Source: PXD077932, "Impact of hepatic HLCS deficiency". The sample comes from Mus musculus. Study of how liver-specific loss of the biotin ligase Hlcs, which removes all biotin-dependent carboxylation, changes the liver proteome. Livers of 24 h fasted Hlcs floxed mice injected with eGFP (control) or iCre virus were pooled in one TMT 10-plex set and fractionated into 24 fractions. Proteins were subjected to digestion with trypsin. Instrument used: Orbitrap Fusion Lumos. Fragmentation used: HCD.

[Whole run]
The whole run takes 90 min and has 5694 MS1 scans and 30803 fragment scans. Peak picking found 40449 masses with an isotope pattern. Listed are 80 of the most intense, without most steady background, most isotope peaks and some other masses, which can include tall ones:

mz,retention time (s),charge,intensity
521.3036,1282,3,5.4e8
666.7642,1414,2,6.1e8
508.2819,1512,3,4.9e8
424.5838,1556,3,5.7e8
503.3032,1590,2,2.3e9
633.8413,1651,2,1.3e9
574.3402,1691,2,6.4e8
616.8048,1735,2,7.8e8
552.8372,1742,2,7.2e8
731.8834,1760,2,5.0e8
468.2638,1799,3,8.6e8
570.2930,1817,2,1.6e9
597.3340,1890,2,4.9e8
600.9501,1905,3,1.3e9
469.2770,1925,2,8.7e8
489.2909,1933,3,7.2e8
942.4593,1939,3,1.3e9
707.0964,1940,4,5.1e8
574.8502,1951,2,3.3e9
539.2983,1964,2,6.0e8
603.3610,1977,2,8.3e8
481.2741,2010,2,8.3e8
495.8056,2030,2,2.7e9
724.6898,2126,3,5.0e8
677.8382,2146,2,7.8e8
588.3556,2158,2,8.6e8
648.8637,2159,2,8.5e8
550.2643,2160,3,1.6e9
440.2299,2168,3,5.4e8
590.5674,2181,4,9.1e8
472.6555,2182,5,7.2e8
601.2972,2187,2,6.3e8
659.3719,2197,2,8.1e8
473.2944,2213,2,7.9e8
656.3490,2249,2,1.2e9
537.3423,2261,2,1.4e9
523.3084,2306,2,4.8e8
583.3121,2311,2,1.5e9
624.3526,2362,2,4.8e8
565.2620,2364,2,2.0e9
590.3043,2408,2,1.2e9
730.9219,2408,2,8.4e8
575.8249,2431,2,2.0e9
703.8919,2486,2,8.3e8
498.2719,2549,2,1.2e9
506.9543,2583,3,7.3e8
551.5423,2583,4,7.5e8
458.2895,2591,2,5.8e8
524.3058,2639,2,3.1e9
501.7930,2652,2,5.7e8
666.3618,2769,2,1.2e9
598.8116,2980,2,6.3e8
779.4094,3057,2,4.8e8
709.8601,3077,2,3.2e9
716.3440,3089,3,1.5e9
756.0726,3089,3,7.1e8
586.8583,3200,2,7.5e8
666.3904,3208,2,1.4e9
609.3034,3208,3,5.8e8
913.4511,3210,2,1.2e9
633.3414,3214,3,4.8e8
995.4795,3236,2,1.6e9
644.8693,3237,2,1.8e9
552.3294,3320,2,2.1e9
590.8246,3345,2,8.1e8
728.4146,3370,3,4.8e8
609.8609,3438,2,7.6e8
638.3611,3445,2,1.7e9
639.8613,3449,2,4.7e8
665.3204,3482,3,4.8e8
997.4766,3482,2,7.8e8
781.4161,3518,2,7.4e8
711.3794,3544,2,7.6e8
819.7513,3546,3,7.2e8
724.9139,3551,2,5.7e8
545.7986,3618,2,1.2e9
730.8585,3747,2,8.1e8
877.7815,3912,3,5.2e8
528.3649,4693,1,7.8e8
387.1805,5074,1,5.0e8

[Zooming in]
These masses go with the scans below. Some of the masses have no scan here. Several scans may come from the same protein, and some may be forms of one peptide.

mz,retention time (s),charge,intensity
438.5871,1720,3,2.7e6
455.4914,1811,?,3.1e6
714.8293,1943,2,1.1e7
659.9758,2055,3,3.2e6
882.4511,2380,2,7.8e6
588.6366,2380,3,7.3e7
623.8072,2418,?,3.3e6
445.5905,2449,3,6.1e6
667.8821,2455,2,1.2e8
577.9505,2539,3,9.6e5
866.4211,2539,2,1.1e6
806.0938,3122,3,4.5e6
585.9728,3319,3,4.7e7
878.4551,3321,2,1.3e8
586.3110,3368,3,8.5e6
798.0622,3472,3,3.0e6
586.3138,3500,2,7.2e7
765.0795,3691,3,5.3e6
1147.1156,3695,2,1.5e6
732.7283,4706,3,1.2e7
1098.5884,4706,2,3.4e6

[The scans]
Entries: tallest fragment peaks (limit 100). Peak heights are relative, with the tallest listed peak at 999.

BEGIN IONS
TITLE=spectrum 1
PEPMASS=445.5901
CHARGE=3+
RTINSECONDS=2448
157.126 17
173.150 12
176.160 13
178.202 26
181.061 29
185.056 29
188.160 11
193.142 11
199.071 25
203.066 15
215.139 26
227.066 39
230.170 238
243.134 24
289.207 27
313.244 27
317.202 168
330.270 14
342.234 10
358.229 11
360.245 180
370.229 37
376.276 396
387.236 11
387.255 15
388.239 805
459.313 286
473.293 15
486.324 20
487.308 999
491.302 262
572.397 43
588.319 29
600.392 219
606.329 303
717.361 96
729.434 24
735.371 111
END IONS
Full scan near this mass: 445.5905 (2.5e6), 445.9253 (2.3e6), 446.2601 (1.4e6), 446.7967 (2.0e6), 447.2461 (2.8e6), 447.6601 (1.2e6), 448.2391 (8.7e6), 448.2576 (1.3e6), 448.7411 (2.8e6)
Sequence: (tmt)-SAVLEDDK(tmt)
Assignment confidence: confident
Runners-up: n/a
Protein: Long-chain-fatty-acid--CoA ligase 1 (Acsl1, P41216)
Ions assigned: b3 at 487.308; b2 at 388.239; y1 at 376.276; y3 at 606.329; a3 at 459.313; y2 at 491.302; whole tag at 230.170; b4 at 600.392; a2 at 360.245; b1 at 317.202; y4 at 735.371; y4-H2O at 717.361; a4 at 572.397; b2-H2O at 370.229; y3-H2O at 588.319; a1 at 289.207; int. LE-CO at 215.139; int. LE at 243.134; b5 at 729.434; y2-H2O at 473.293

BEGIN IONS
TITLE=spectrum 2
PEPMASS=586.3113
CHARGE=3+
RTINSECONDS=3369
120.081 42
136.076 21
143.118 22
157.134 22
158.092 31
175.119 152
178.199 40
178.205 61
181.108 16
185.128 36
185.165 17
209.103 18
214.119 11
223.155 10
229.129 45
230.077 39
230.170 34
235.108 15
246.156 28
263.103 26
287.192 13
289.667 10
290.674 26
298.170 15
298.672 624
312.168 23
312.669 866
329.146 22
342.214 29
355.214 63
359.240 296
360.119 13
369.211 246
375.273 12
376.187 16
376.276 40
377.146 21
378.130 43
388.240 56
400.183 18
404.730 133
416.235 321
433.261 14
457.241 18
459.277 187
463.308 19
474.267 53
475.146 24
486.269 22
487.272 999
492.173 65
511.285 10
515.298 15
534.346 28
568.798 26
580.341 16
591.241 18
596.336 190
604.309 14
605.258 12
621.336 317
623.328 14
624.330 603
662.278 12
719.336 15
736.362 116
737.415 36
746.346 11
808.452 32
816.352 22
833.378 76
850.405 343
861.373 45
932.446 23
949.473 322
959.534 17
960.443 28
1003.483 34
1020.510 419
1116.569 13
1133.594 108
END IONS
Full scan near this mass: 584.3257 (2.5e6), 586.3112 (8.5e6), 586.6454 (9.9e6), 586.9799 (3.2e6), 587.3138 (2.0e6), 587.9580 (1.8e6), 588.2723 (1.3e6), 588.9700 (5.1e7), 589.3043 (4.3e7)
Sequence: (tmt)-GEAHLAVNDFDLAR
Assignment confidence: confident
Runners-up: n/a
Protein: Peptidyl-prolyl cis-trans isomerase FKBP4 (Fkbp4, P30416)
Ions assigned: b3 at 487.272; b4++ at 312.669; b4 at 624.330; y9 at 1020.510; y7 at 850.405; y8 at 949.473; b2 at 416.235; y5 at 621.336; y3 at 359.240; b5++ at 369.211; a4 at 596.336; a3 at 459.277; y1 at 175.119; b6++ at 404.730; y6 at 736.362; y10 at 1133.594; y7-NH3 at 833.378; int. NDFD at 492.173; a2 at 388.240; y4 at 474.267; y2-NH3 at 229.129; int. DFD at 378.130; immonium F at 120.081; int. ND at 230.077; b5 at 737.415; int. LA at 185.128; y9-NH3 at 1003.483; whole tag at 230.170; b6 at 808.452; y1-NH3 at 158.092; y3-NH3 at 342.214; y2 at 246.156; b9++ at 568.798; int. DF at 263.103; y8-NH3 at 932.446; int. VND at 329.146; int. LA-CO at 157.134; int. NDF at 377.146; int. AH at 209.103; int. AVND at 400.183; y4-NH3 at 457.241; int. AH-CO at 181.108; int. FDL at 376.187; int. DF-CO at 235.108; y6-NH3 at 719.336; y5-NH3 at 604.309; y10-NH3 at 1116.569; b1 at 287.192; int. VN at 214.119; b8++ at 511.285

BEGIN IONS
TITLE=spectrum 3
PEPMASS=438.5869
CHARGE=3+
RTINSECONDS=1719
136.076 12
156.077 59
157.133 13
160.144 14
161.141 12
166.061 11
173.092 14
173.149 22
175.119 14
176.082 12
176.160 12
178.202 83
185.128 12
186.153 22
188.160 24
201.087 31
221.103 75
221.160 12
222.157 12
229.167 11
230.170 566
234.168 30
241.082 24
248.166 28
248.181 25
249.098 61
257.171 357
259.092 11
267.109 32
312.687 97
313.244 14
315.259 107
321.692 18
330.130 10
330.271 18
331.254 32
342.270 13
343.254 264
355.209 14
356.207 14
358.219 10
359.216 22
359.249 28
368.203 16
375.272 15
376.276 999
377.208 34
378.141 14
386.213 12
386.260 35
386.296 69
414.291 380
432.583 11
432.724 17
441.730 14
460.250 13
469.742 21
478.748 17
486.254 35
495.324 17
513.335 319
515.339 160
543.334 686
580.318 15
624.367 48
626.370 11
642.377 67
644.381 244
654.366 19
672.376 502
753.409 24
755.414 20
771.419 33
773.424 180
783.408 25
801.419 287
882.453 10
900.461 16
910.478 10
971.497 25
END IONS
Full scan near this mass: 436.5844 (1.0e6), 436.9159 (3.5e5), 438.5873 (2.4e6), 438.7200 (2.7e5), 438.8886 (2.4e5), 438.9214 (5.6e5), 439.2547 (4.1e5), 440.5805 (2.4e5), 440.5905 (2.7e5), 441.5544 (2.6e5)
Sequence: (tmt)-LAEEEHK(tmt)
Assignment confidence: confident
Runners-up: n/a
Protein: Peptidyl-prolyl cis-trans isomerase FKBP4 (Fkbp4, P30416)
Ions assigned: y1 at 376.276; b3 at 543.334; whole tag at 230.170; b4 at 672.376; b2 at 414.291; y2++ at 257.171; y2 at 513.335; b5 at 801.419; b1 at 343.254; a4 at 644.381; a5 at 773.424; a3 at 515.339; a1 at 315.259; y3-H2O++ at 312.687; a2 at 386.296; y3 at 642.377; int. EH-H2O at 249.098; y3-H2O at 624.367; y6++ at 486.254; y4-H2O++ at 377.208; y4 at 771.419; int. EH at 267.109; int. AE at 201.087; y1-NH3 at 359.249; b5-H2O at 783.408; y6 at 971.497; int. EE-H2O at 241.082; y4-H2O at 753.409; b6++ at 469.742; b4-H2O at 654.366; y3++ at 321.692; y2-H2O at 495.324; y5 at 900.461; int. AE-CO at 173.092; y5-H2O++ at 441.730; y4++ at 386.213; int. EE at 259.092; precursor-H2O+++ at 432.583; y5-H2O at 882.453; int. AEE at 330.130

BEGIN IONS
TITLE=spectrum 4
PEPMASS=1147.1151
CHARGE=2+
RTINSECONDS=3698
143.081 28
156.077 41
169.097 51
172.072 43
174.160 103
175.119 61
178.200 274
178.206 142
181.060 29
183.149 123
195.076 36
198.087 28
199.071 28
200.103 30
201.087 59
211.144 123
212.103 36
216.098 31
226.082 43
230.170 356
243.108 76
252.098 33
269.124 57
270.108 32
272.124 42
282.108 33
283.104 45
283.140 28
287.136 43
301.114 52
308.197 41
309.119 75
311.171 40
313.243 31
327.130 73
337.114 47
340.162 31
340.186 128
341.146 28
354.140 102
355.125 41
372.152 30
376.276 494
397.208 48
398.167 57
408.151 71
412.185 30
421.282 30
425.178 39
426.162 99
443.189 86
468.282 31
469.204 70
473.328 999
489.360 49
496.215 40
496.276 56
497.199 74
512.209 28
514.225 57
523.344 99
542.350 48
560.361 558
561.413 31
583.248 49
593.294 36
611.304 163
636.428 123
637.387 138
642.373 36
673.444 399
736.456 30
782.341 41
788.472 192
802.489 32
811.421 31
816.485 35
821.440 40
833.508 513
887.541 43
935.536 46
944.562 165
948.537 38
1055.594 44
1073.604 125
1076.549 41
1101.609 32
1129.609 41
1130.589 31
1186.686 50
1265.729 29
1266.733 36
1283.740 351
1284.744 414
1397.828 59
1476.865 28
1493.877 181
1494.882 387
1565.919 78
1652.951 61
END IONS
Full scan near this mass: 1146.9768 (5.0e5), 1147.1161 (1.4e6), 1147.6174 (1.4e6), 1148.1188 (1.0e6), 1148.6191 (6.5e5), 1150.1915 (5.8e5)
Sequence: AAENGAQSAPLPLEGVDISPK(tmt)
Assignment confidence: confident
Runners-up: n/a
Protein: Peptidyl-prolyl cis-trans isomerase FKBP4 (Fkbp4, P30416)
Ions assigned: y2 at 473.328; y3 at 560.361; y1 at 376.276; y10 isotope at 1284.744; y4 at 673.444; whole tag at 230.170; y10 at 1283.740; y5 at 788.472; y12 at 1493.877; y7 at 944.562; int. PLEGVD at 611.304; int. PLE at 340.186; y8 at 1073.604; int. PL-CO at 183.149; int. PL at 211.144; b5-NH3 at 426.162; b5 at 443.189; int. NGA at 243.108; b6-NH3 at 497.199; int. AE at 201.087; int. AQS-H2O at 269.124; b6 at 514.225; int. PLEGV at 496.276; int. ENG at 301.114; int. AP at 169.097; y9 at 1186.686; int. PLEG at 397.208; y3-H2O at 542.350; int. ENG-H2O at 283.104; y8-H2O at 1055.594; y6 at 887.541; int. AQS at 287.136; int. NG at 172.072; b3 at 272.124; b9-H2O at 782.341; int. PLP at 308.197; b6-H2O at 496.215; b5-H2O at 425.178; y10-H2O isotope at 1266.733; y10++ at 642.373; int. QS at 216.098; int. AQ at 200.103; int. AENG at 372.152; int. PLPL at 421.282; y10-H2O at 1265.729; int. QS-H2O at 198.087; b2 at 143.081

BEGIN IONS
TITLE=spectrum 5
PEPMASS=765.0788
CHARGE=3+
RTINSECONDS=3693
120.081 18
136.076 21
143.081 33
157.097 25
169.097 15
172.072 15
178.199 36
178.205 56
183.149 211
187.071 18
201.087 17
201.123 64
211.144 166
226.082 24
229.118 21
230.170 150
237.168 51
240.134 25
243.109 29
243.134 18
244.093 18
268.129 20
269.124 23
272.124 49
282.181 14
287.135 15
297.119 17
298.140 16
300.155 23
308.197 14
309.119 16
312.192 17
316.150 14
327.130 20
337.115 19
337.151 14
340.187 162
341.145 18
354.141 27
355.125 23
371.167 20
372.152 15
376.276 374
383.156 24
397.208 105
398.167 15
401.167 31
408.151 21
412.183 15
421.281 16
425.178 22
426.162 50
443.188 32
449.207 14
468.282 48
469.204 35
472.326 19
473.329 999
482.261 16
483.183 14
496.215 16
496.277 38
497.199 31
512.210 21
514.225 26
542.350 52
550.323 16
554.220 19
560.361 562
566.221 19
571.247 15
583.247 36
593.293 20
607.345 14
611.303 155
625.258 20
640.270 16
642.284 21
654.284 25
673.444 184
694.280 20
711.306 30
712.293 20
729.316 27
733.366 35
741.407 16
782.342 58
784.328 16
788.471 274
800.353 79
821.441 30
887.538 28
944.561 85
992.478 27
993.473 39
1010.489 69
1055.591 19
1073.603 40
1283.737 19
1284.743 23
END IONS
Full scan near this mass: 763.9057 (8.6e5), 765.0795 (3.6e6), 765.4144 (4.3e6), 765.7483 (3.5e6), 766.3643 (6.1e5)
The same neutral mass as scan 4, in a different charge state and at about the same time. Recurring here: that scan's y2, y3, y4, y5, y6, y7, y8 and y10.
Sequence: AAENGAQSAPLPLEGVDISPK(tmt)
Assignment confidence: confident
Runners-up: n/a
Protein: Peptidyl-prolyl cis-trans isomerase FKBP4 (Fkbp4, P30416)
Ions assigned: y2 at 473.329; y3 at 560.361; y1 at 376.276; y5 at 788.471; int. PL-CO at 183.149; y4 at 673.444; int. PL at 211.144; int. PLE at 340.187; int. PLEGVD at 611.303; whole tag at 230.170; int. PLEG at 397.208; y7 at 944.561; b9 at 800.353; b11 at 1010.489; int. IS at 201.123; b9-H2O at 782.342; y3-H2O at 542.350; y2++ at 237.168; b5-NH3 at 426.162; b3 at 272.124; y8 at 1073.603; int. PLEGV at 496.277; b2 at 143.081; b5 at 443.188; b6-NH3 at 497.199; int. EGVD at 401.167; b8-H2O at 711.306; int. NGA at 243.109; y6 at 887.538; b11-H2O at 992.478; b8 at 729.316; b6 at 514.225; int. GV at 157.097; int. EN-H2O at 226.082; int. LEG at 300.155; int. AQS-H2O at 269.124; y10 isotope at 1284.743; b5-H2O at 425.178; b7 at 642.284; int. DI at 229.118; b8-NH3 at 712.293; b7-NH3 at 625.258; int. NGAQ at 371.167; y10 at 1283.737; y8-H2O at 1055.591; int. EG at 187.071; int. EN at 244.093; int. LE at 243.134; int. AE at 201.087; int. DIS-H2O at 298.140; int. PLPLE at 550.323; b6-H2O at 496.215; int. PLPL at 421.281; int. AP at 169.097; int. AENG at 372.152; int. NG at 172.072; int. AQS at 287.135; int. DIS at 316.150; int. PLP at 308.197; int. PLPLEG at 607.345; int. APL at 282.181

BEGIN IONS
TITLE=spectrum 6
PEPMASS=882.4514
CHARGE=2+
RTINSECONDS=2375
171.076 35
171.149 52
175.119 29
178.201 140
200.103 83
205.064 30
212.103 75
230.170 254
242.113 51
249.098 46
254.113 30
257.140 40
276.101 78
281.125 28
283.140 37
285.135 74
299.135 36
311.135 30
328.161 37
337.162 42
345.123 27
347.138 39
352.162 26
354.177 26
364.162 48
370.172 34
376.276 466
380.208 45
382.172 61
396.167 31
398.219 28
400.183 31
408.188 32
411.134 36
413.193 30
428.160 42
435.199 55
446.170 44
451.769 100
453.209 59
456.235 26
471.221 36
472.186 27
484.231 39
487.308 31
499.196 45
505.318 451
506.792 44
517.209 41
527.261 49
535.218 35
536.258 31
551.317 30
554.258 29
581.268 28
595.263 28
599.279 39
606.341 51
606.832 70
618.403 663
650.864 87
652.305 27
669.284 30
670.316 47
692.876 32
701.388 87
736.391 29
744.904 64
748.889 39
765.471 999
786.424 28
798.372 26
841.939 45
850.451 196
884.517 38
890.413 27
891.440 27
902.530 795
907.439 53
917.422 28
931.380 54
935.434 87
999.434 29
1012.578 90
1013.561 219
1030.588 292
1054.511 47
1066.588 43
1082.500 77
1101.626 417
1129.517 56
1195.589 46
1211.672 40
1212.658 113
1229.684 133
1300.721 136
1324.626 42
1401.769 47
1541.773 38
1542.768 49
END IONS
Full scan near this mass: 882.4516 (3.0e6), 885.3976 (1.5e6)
Sequence: AGM(ox)STAQAQHFLEK(tmt)
Assignment confidence: confident
Runners-up: n/a
Protein: Glutathione S-transferase kappa 1 (Gstk1, Q9DCM2)
Ions assigned: y4 at 765.471; y5 at 902.530; y3 at 618.403; y1 at 376.276; y2 at 505.318; y7 at 1101.626; y6 at 1030.588; whole tag at 230.170; y6-NH3 at 1013.561; precursor-CH4SO++ at 850.451; y9 at 1300.721; y8 at 1229.684; y8-NH3 at 1212.658; y6-H2O at 1012.578; y9++ at 650.864; y10++ at 701.388; b10-CH4SO at 935.434; int. AQ at 200.103; b3 at 276.101; b11-CH4SO at 1082.500; b3-CH4SO at 212.103; int. HF at 285.135; y8-NH3++ at 606.832; y11++ at 744.904; y8-H2O++ at 606.341; int. HFLE at 527.261; b8-CH4SO at 670.316; y10 at 1401.769; b12-CH4SO at 1195.589; b5-H2O at 446.170; b13-CH4SO at 1324.626; int. AQH at 337.162; b6-H2O at 517.209; int. HF-CO at 257.140; y8-H2O at 1211.672; int. AQHF at 484.231; b7-CH4SO at 599.279; y5-H2O at 884.517; int. QAQ at 328.161; b6-CH4SO at 471.221; b4-CH4SO at 299.135; b6 at 535.218; y10-NH3++ at 692.876; y2-H2O at 487.308; b5-CH4SO at 400.183; y7++ at 551.317; int. GM(ox) at 205.064; int. QHF at 413.193; b10 at 999.434; y11-NH3++ at 736.391; int. HFL at 398.219; b4-H2O at 345.123; b9-CH4SO at 798.372

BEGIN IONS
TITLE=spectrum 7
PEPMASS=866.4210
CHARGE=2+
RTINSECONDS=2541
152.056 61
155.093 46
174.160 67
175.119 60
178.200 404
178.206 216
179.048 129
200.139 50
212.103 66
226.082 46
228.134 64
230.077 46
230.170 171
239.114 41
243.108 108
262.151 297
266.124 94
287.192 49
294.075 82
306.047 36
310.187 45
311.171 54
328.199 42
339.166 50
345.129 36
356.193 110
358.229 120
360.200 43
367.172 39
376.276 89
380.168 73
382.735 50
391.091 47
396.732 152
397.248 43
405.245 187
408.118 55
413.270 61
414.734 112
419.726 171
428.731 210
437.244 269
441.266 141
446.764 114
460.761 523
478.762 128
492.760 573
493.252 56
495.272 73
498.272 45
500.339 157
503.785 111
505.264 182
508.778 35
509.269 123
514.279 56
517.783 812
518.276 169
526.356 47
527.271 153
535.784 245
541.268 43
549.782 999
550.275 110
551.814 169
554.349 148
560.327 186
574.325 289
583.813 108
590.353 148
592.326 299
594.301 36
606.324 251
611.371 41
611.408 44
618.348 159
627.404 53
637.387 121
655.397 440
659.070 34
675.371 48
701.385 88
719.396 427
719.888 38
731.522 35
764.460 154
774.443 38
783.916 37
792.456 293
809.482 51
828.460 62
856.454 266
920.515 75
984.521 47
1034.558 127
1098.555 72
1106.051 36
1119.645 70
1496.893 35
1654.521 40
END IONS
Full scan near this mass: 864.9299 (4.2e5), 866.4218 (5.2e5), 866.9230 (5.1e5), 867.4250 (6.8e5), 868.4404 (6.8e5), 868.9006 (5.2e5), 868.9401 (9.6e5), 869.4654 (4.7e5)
Sequence: (tmt)-GAM(ox)ITHQNIINDC(cam)
Assignment confidence: confident
Runners-up: n/a
Protein: Long-chain-fatty-acid--CoA ligase 1 (Acsl1, P41216)
Ions assigned: b8++ at 549.782; b7++ at 492.760; b5-CH4SO at 655.397; b5 at 719.396; b6-CH4SO at 792.456; b6 at 856.454; b9++ at 606.324; b6++ at 428.731; b3 at 505.264; b6-H2O++ at 419.726; whole tag at 230.170; b4 at 618.348; b4-CH4SO at 554.349; a4 at 590.353; b3-CH4SO at 441.266; y1 at 179.048; b8-CH4SO at 1034.558; b2 at 358.229; int. QNI at 356.193; b5-H2O at 701.385; y2 at 294.075; b7-CH4SO at 920.515; int. HQN at 380.168; b8 at 1098.555; a6 at 828.460; int. HQNI at 493.252; y3 at 408.118; b1 at 287.192; b7 at 984.521; y3-NH3 at 391.091; b8-NH3++ at 541.268; int. THQ at 367.172; b11++ at 719.888

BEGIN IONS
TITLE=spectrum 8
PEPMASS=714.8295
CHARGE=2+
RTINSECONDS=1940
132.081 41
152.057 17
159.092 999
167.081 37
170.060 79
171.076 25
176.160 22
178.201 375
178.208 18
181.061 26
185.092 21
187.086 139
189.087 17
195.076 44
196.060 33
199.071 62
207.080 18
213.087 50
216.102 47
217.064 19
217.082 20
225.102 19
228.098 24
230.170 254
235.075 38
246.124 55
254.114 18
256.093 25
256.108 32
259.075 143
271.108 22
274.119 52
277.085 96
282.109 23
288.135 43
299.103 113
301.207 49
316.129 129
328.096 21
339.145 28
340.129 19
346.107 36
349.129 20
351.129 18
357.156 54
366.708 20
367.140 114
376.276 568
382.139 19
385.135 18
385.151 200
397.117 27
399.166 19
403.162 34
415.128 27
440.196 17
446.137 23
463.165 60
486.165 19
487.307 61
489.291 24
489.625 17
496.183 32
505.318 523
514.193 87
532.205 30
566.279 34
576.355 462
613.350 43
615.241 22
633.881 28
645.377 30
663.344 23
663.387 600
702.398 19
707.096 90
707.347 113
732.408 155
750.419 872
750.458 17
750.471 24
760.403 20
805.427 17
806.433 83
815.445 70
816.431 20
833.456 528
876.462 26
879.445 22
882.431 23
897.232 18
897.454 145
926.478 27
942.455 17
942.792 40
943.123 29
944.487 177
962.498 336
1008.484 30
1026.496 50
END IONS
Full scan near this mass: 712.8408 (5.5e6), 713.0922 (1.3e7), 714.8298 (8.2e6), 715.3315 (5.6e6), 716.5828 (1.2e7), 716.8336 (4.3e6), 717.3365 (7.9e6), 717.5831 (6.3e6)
Sequence: ESWEM(ox)SSAEK(tmt)
Assignment confidence: confident
Runners-up: n/a
Protein: Peptidyl-prolyl cis-trans isomerase FKBP4 (Fkbp4, P30416)
Ions assigned: immonium W at 159.092; y5 at 750.419; y4 at 663.387; y1 at 376.276; y6-CH4SO at 833.456; y2 at 505.318; y3 at 576.355; y7-CH4SO at 962.498; whole tag at 230.170; b3-H2O at 385.151; y5-H2O at 732.408; y6 at 897.454; int. EM(ox)-H2O at 259.075; int. WE at 316.129; int. EM(ox) at 277.085; b4-H2O at 514.193; b2-H2O at 199.071; y2-H2O at 487.307; int. WEM(ox) at 463.165; int. SW-CO at 246.124; int. SW at 274.119; y7 at 1026.496; int. WE-CO at 288.135; int. M(ox)S at 235.075; b3 at 403.162; int. SW-H2O at 256.108; y4-H2O at 645.377; y7-H2O at 1008.484; b4 at 532.205; b5-CH4SO at 615.241; y6-H2O at 879.445; y5-H2O++ at 366.708; b2 at 217.082; int. M(ox)S-H2O at 217.064; int. M(ox)S-CO at 207.080; a2 at 189.087

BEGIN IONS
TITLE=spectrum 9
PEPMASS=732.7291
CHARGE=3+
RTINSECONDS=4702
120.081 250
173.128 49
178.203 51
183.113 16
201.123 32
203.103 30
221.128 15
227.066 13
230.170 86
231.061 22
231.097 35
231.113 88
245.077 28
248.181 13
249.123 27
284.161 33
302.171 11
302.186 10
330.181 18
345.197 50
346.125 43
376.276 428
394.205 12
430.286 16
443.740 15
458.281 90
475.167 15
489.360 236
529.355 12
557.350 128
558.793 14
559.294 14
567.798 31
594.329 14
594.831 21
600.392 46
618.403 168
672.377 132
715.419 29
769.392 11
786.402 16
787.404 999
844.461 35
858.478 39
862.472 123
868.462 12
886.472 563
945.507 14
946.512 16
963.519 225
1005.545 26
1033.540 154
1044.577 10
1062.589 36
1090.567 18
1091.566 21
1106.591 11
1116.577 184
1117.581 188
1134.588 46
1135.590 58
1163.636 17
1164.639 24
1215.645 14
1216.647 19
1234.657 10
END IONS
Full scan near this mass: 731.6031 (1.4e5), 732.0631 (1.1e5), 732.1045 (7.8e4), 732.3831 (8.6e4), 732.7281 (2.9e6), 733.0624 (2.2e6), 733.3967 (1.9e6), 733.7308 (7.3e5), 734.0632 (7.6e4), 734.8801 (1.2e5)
Sequence: (tmt)-DLVDDVFTVTEDEIK(tmt)
Assignment confidence: confident
Runners-up: n/a
Protein: Serine racemase (Srr, Q9QZX7)
Ions assigned: b5 at 787.404; b6 at 886.472; y1 at 376.276; immonium F at 120.081; y2 at 489.360; y6 at 963.519; b8-H2O isotope at 1117.581; b8-H2O at 1116.577; y3 at 618.403; b7 at 1033.540; b4 at 672.377; b3 at 557.350; y5 at 862.472; b2 at 458.281; int. FT-H2O at 231.113; whole tag at 230.170; b8 isotope at 1135.590; b1 at 345.197; int. TV-CO at 173.128; y3-H2O at 600.392; b8 at 1134.588; int. TED at 346.125; a6 at 858.478; y7 at 1062.589; y5-H2O at 844.461; int. TE at 231.097; int. TVT-H2O at 284.161; int. TV at 201.123; int. TE-CO at 203.103; y4-H2O at 715.419; int. ED at 245.077; int. FT at 249.123; a7 at 1005.545; y8 isotope at 1164.639; int. DD at 231.061; b9-H2O isotope at 1216.647; y8 at 1163.636; int. TV-H2O at 183.113; a2 at 430.286; y6-H2O isotope at 946.512; int. TEDE at 475.167; int. FT-CO at 221.128; b9-H2O at 1215.645; y6-H2O at 945.507; int. ED-H2O at 227.066; a3 at 529.355; b6-H2O at 868.462; int. TVT at 302.171; b5-H2O at 769.392; a8 at 1106.591; y7-H2O at 1044.577

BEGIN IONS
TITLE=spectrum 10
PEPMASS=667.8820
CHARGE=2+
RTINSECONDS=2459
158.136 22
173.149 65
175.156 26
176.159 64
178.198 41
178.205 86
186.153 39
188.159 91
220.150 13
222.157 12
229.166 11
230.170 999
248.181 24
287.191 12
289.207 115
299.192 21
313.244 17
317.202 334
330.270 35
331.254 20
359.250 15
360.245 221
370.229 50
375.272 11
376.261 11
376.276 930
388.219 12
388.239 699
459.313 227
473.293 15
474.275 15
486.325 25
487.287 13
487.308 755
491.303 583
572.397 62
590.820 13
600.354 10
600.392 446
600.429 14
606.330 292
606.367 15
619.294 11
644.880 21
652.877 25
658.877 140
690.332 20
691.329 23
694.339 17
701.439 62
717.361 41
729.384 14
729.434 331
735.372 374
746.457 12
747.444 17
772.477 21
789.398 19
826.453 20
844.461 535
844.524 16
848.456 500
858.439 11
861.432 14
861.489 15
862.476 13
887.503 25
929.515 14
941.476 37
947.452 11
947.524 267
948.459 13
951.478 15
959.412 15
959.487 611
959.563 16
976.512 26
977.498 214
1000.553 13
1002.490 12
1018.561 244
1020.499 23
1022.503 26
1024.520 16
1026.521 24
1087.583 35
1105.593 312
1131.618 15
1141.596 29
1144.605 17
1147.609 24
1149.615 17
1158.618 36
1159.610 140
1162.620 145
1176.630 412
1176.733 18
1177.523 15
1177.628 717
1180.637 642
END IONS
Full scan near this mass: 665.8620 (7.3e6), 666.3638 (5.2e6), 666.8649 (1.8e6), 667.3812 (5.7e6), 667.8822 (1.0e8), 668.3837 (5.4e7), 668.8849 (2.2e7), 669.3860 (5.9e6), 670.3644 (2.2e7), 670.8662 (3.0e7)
The same neutral mass as scan 1, at another charge and at about the same time. Recurring here: that scan's b2, b3, b4, b5, y1, y2, y3 and y4.
Sequence: (tmt)-SAVLEDDK(tmt)
Assignment confidence: confident
Runners-up: n/a
Protein: Long-chain-fatty-acid--CoA ligase 1 (Acsl1, P41216)
Ions assigned: whole tag at 230.170; y1 at 376.276; b3 at 487.308; b2 at 388.239; b7 at 959.487; y2 at 491.303; b6 at 844.461; y5 at 848.456; b4 at 600.392; y4 at 735.372; b1 at 317.202; b5 at 729.434; y3 at 606.330; y6 at 947.524; y7 at 1018.561; a3 at 459.313; a2 at 360.245; precursor-H2O++ at 658.877; a1 at 289.207; a5 at 701.439; a4 at 572.397; b2-H2O at 370.229; y4-H2O at 717.361; b7-H2O at 941.476; b6-H2O at 826.453; y1-NH3 at 359.250; y2-H2O at 473.293; y6-H2O at 929.515; y7-H2O at 1000.553

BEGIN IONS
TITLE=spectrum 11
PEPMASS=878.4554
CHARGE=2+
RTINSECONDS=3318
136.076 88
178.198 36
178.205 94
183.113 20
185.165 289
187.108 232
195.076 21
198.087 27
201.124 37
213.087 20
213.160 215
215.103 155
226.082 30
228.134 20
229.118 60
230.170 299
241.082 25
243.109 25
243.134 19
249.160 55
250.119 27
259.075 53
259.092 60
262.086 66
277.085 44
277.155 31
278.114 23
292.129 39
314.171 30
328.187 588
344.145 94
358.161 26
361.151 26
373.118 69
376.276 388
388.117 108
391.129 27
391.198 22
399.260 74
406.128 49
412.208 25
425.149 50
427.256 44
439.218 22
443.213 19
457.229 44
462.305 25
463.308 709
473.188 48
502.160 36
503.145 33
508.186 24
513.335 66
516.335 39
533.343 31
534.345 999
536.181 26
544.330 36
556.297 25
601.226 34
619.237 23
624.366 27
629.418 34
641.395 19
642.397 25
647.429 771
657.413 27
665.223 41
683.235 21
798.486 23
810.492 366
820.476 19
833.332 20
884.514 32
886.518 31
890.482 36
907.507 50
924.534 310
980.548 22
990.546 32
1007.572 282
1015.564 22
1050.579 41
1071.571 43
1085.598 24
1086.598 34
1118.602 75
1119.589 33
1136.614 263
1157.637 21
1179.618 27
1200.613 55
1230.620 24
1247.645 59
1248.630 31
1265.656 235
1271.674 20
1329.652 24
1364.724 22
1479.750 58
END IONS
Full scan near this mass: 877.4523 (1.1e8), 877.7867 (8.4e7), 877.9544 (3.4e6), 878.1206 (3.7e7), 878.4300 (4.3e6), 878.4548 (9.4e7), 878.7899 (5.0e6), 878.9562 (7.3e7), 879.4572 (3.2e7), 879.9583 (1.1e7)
Sequence: LVDVEEM(ox)NYLASK(tmt)
Assignment confidence: confident
Runners-up: n/a
Protein: Long-chain-fatty-acid--CoA ligase 1 (Acsl1, P41216)
Ions assigned: y3 at 534.345; y4 at 647.429; y2 at 463.308; b3 at 328.187; y1 at 376.276; y5 at 810.492; y6 at 924.534; whole tag at 230.170; a2 at 185.165; y7-CH4SO at 1007.572; y8-CH4SO at 1136.614; y9-CH4SO at 1265.656; int. VD-CO at 187.108; b2 at 213.160; int. VD at 215.103; int. EEM(ox)-H2O at 388.117; int. DVE at 344.145; immonium Y at 136.076; a4 at 399.260; int. EM(ox)N-H2O at 373.118; int. M(ox)N at 262.086; int. EE at 259.092; int. VE at 229.118; y11-CH4SO at 1479.750; int. YL-CO at 249.160; y8 at 1200.613; int. EM(ox)-H2O at 259.075; int. M(ox)NY at 425.149; y6-NH3 at 907.507; int. EEM(ox) at 406.128; int. DVEE at 473.188; b4 at 427.256; int. EM(ox) at 277.085; y7 at 1071.571; y3-H2O at 516.335; int. VE-CO at 201.124; y4-H2O at 629.418; int. YL at 277.155; int. VDV at 314.171; int. NY-CO at 250.119; int. EM(ox)N at 391.129; int. VEE at 358.161; b5 at 556.297; int. EE-H2O at 241.082; y9 at 1329.652; int. NY at 278.114; int. NYL at 391.198; y10-CH4SO at 1364.724; int. VDVE at 443.213

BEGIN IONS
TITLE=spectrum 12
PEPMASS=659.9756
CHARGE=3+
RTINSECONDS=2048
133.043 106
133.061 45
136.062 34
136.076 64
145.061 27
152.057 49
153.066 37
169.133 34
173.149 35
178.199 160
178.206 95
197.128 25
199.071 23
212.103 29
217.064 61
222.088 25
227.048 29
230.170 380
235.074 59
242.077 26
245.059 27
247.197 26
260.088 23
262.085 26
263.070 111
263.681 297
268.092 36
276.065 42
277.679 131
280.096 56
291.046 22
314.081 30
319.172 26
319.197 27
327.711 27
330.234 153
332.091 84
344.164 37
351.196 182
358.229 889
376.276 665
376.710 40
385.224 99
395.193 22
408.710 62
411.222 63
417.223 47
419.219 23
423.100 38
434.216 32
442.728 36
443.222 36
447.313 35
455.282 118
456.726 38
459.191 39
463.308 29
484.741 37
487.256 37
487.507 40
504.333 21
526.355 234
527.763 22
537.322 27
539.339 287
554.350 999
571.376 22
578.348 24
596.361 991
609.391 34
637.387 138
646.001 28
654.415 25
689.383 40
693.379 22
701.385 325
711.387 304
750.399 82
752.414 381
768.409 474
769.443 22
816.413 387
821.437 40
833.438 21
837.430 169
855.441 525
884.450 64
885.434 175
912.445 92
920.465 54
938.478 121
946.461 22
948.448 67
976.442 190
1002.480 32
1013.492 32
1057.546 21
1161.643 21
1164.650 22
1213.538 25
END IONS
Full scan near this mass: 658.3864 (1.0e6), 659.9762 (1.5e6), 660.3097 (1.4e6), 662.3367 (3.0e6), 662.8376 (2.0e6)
Sequence: (tmt)-QPVM(ox)DC(cam)M(ox)SGDGYK(tmt)
Assignment confidence: confident
Runners-up: n/a
Protein: Bile salt export pump (Abcb11, Q9QY30)
Ions assigned: b3 at 554.350; y3 at 596.361; b1 at 358.229; y1 at 376.276; y6 at 855.441; y5 at 768.409; b5 at 816.413; b5-CH4SO at 752.414; whole tag at 230.170; b4 at 701.385; y4 at 711.387; y2 at 539.339; a3 at 526.355; b6 at 976.442; y6-H2O at 837.430; a1 at 330.234; b4-CH4SO at 637.387; y7-CH4SO at 938.478; b2 at 455.282; int. M(ox)D at 263.070; immonium C(cam) at 133.043; b6-CH4SO at 912.445; y5-H2O at 750.399; a6 at 948.448; immonium Y at 136.076; int. M(ox)S-H2O at 217.064; int. M(ox)S at 235.074; int. DC(cam) at 276.065; int. PVM(ox)D at 459.191; int. M(ox)DC(cam) at 423.100; int. PVM(ox) at 344.164; int. PV-CO at 169.133; y7 at 1002.480; int. SG at 145.061; b3-NH3 at 537.322; int. SGD-H2O at 242.077; int. PV at 197.128; y9-CH4SO at 1213.538; y3-H2O at 578.348; y6-H2O++ at 419.219; int. SGD at 260.088; y4-H2O at 693.379

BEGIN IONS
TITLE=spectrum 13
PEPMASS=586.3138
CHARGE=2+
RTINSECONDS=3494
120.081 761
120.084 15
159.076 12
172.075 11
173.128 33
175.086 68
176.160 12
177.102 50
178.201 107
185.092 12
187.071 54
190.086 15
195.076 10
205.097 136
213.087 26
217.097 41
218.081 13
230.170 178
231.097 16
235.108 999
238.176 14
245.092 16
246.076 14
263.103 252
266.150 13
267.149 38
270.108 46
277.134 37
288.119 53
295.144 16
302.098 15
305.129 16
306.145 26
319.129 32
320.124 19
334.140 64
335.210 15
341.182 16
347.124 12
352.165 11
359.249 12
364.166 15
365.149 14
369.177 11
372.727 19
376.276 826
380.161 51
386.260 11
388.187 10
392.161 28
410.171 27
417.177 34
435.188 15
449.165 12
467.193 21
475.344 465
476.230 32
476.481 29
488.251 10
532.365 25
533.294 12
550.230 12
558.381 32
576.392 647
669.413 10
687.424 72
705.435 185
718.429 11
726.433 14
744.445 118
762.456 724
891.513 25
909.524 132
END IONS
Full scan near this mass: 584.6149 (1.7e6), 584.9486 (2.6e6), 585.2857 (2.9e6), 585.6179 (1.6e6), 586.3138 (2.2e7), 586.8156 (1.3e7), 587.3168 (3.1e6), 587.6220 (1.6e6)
Sequence: DFFGETVK(tmt)
Assignment confidence: confident
Runners-up: n/a
Protein: Glutathione S-transferase kappa 1 (Gstk1, Q9DCM2)
Ions assigned: a2 at 235.108; y1 at 376.276; immonium F at 120.081; y5 at 762.456; y3 at 576.392; y2 at 475.344; b2 at 263.103; y4 at 705.435; whole tag at 230.170; int. FG at 205.097; y6 at 909.524; y5-H2O at 744.445; y4-H2O at 687.424; int. FGE at 334.140; int. GE at 187.071; int. GET at 288.119; int. FG-CO at 177.102; int. GET-H2O at 270.108; int. FF-CO at 267.149; y3-H2O at 558.381; b3-H2O at 392.161; b3 at 410.171; int. ET-H2O at 213.087; y6-H2O at 891.513; b4 at 467.193; y5-H2O++ at 372.727; int. FF at 295.144; b2-H2O at 245.092; int. ET at 231.097; int. FGET at 435.188; int. GE-CO at 159.076; y1-NH3 at 359.249; int. FFG at 352.165

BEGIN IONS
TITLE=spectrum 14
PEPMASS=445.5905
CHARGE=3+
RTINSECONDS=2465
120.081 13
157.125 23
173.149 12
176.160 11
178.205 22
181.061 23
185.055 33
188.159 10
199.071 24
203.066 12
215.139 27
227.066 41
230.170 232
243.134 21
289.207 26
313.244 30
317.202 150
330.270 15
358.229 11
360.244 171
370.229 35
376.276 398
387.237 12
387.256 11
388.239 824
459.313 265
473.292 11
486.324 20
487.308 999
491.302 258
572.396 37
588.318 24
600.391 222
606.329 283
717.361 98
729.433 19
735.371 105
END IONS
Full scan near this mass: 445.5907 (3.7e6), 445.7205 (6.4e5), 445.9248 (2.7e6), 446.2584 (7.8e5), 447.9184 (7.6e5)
Same neutral mass as scan 10, at another charge and at about the same time. The peaks in common include that scan's b2, b3, b4, b5, y1, y2, y3 and y4.
Sequence: (tmt)-SAVLEDDK(tmt)
Assignment confidence: confident
Runners-up: n/a
Protein: Long-chain-fatty-acid--CoA ligase 1 (Acsl1, P41216)
Ions assigned: b3 at 487.308; b2 at 388.239; y1 at 376.276; y3 at 606.329; a3 at 459.313; y2 at 491.302; whole tag at 230.170; b4 at 600.391; a2 at 360.244; b1 at 317.202; y4 at 735.371; y4-H2O at 717.361; a4 at 572.396; b2-H2O at 370.229; int. LE-CO at 215.139; a1 at 289.207; y3-H2O at 588.318; int. LE at 243.134; b5 at 729.433; y2-H2O at 473.292

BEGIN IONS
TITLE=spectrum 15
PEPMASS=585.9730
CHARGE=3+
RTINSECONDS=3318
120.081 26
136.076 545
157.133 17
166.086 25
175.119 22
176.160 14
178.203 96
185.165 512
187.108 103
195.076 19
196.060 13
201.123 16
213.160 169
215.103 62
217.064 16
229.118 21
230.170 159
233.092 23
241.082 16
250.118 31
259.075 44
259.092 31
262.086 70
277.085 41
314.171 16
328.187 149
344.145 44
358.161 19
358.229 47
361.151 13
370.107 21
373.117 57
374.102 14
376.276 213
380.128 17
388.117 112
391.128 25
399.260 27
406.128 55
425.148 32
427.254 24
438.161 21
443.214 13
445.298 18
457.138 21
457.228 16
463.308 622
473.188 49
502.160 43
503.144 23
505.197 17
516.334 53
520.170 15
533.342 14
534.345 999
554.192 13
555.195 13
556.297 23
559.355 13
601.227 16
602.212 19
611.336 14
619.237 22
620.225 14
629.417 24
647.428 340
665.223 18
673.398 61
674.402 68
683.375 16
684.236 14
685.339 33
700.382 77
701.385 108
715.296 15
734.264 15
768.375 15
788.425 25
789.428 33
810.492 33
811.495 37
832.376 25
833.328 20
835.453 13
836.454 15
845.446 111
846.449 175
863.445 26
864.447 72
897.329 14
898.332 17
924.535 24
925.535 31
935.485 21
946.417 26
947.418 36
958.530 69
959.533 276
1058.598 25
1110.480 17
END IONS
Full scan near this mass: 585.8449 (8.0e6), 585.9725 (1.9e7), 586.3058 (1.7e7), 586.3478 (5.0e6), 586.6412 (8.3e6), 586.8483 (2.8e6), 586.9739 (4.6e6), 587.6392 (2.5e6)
The same neutral mass as scan 11, in a different charge state and at about the same time. Recurring here: that scan's b4, b5, y1, y2, y3, y4, y5 and y6.
Sequence: LVDVEEM(ox)NYLASK(tmt)
Assignment confidence: confident
Runners-up: n/a
Protein: Long-chain-fatty-acid--CoA ligase 1 (Acsl1, P41216)
Ions assigned: y3 at 534.345; y2 at 463.308; immonium Y at 136.076; a2 at 185.165; y4 at 647.428; y1 at 376.276; b2 at 213.160; whole tag at 230.170; b3 at 328.187; int. EEM(ox)-H2O at 388.117; int. VD-CO at 187.108; int. M(ox)N at 262.086; int. VD at 215.103; int. EM(ox)N-H2O at 373.117; int. EEM(ox) at 406.128; y3-H2O at 516.334; int. DVEE at 473.188; int. EM(ox)-H2O at 259.075; int. DVE at 344.145; int. EM(ox) at 277.085; b6 at 685.339; y5 at 810.492; int. M(ox)NY at 425.148; int. EE at 259.092; a4 at 399.260; b8 at 946.417; b7 at 832.376; int. EM(ox)N at 391.128; y6 at 924.535; y4-H2O at 629.417; b4 at 427.254; b5 at 556.297; int. VE at 229.118; int. VEE at 358.161; y2-H2O at 445.298; int. VEEM(ox) at 505.197; int. VDV at 314.171; int. EE-H2O at 241.082; int. VE-CO at 201.123; b7-CH4SO at 768.375; int. EEM(ox)N at 520.170; int. VDVE at 443.214; int. EM(ox)NY at 554.192

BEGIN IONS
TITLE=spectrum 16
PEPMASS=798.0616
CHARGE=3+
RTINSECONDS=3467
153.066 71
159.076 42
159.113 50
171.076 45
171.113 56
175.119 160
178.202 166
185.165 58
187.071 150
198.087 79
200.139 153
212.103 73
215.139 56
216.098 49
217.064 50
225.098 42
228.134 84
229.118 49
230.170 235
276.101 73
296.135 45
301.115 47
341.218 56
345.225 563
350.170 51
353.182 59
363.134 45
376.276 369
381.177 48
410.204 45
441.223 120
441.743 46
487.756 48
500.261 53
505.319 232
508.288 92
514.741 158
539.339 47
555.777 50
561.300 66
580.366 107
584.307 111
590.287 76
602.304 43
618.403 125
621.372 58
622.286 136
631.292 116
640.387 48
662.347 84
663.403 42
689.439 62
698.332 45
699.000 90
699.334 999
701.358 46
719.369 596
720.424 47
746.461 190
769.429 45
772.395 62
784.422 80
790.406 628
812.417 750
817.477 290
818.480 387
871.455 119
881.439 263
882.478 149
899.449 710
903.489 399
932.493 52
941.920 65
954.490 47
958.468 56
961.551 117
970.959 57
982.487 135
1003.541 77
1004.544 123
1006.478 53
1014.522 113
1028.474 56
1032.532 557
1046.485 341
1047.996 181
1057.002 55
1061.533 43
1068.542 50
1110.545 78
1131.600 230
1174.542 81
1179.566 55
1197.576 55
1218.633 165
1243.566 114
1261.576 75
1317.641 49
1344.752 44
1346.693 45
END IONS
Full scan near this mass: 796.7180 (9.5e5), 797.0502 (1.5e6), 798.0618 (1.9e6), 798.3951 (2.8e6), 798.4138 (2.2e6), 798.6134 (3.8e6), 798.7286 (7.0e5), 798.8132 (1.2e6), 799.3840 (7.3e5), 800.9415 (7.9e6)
Sequence: (tmt)-PPC(cam)DLSM(ox)QSVEIAGTTDGIR
Assignment confidence: confident
Runners-up: n/a
Protein: Long-chain-fatty-acid--CoA ligase 1 (Acsl1, P41216)
Ions assigned: b4 at 699.334; b5 at 812.417; b6 at 899.449; y8 at 790.406; y7 at 719.369; y3 at 345.225; y10 at 1032.532; y9 at 903.489; b7 at 1046.485; b6-H2O at 881.439; whole tag at 230.170; y11 at 1131.600; y12 at 1218.633; y1 at 175.119; b7-CH4SO at 982.487; a6 at 871.455; b9-H2O at 1243.566; y10-H2O at 1014.522; b3 at 584.307; y6 at 662.347; b8 at 1174.542; a5 at 784.422; int. QS-H2O at 198.087; b8-CH4SO at 1110.545; b9 at 1261.576; int. M(ox)Q at 276.101; y5 at 561.300; y8-H2O at 772.395; b7-H2O at 1028.474; int. GI at 171.113; b9-CH4SO at 1197.576; int. DL at 229.118; int. QS at 216.098; y7-H2O at 701.358; y13 at 1346.693; int. SM(ox)Q at 363.134; int. GT at 159.076

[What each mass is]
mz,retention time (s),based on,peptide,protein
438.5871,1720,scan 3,(tmt)-LAEEEHK(tmt),Fkbp4
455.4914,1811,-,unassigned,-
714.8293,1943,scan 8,ESWEM(ox)SSAEK(tmt),Fkbp4
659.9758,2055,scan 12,(tmt)-QPVM(ox)DC(cam)M(ox)SGDGYK(tmt),Abcb11
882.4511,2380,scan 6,AGM(ox)STAQAQHFLEK(tmt),Gstk1
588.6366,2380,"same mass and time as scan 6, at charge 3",AGM(ox)STAQAQHFLEK(tmt),Gstk1
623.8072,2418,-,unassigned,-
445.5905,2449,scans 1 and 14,(tmt)-SAVLEDDK(tmt),Acsl1
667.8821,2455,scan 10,(tmt)-SAVLEDDK(tmt),Acsl1
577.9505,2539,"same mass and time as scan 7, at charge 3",(tmt)-GAM(ox)ITHQNIINDC(cam),Acsl1
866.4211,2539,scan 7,(tmt)-GAM(ox)ITHQNIINDC(cam),Acsl1
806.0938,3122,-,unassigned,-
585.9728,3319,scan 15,LVDVEEM(ox)NYLASK(tmt),Acsl1
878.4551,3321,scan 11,LVDVEEM(ox)NYLASK(tmt),Acsl1
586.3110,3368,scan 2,(tmt)-GEAHLAVNDFDLAR,Fkbp4
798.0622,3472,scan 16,(tmt)-PPC(cam)DLSM(ox)QSVEIAGTTDGIR,Acsl1
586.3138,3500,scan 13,DFFGETVK(tmt),Gstk1
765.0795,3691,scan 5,AAENGAQSAPLPLEGVDISPK(tmt),Fkbp4
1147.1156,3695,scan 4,AAENGAQSAPLPLEGVDISPK(tmt),Fkbp4
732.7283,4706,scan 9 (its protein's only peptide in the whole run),(tmt)-DLVDDVFTVTEDEIK(tmt),Srr (rests on one peptide)
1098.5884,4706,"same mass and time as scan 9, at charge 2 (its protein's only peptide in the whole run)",(tmt)-DLVDDVFTVTEDEIK(tmt),Srr (rests on one peptide)

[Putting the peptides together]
- Scans 1, 7, 10, 11, 14, 15 and 16: 4 peptides of Long-chain-fatty-acid--CoA ligase 1 (Acsl1, P41216). These scans cover residues 53-72, 74-81, 286-298 and 492-504 of its 699 residues.
- Scans 2, 3, 4, 5 and 8: 4 peptides of Peptidyl-prolyl cis-trans isomerase FKBP4 (Fkbp4, P30416). These scans cover residues 8-28, 257-266, 360-373 and 418-424 of its 458 residues.
- Scans 6 and 13: 2 peptides of Glutathione S-transferase kappa 1 (Gstk1, Q9DCM2). These scans cover residues 86-93 and 145-158 of its 226 residues.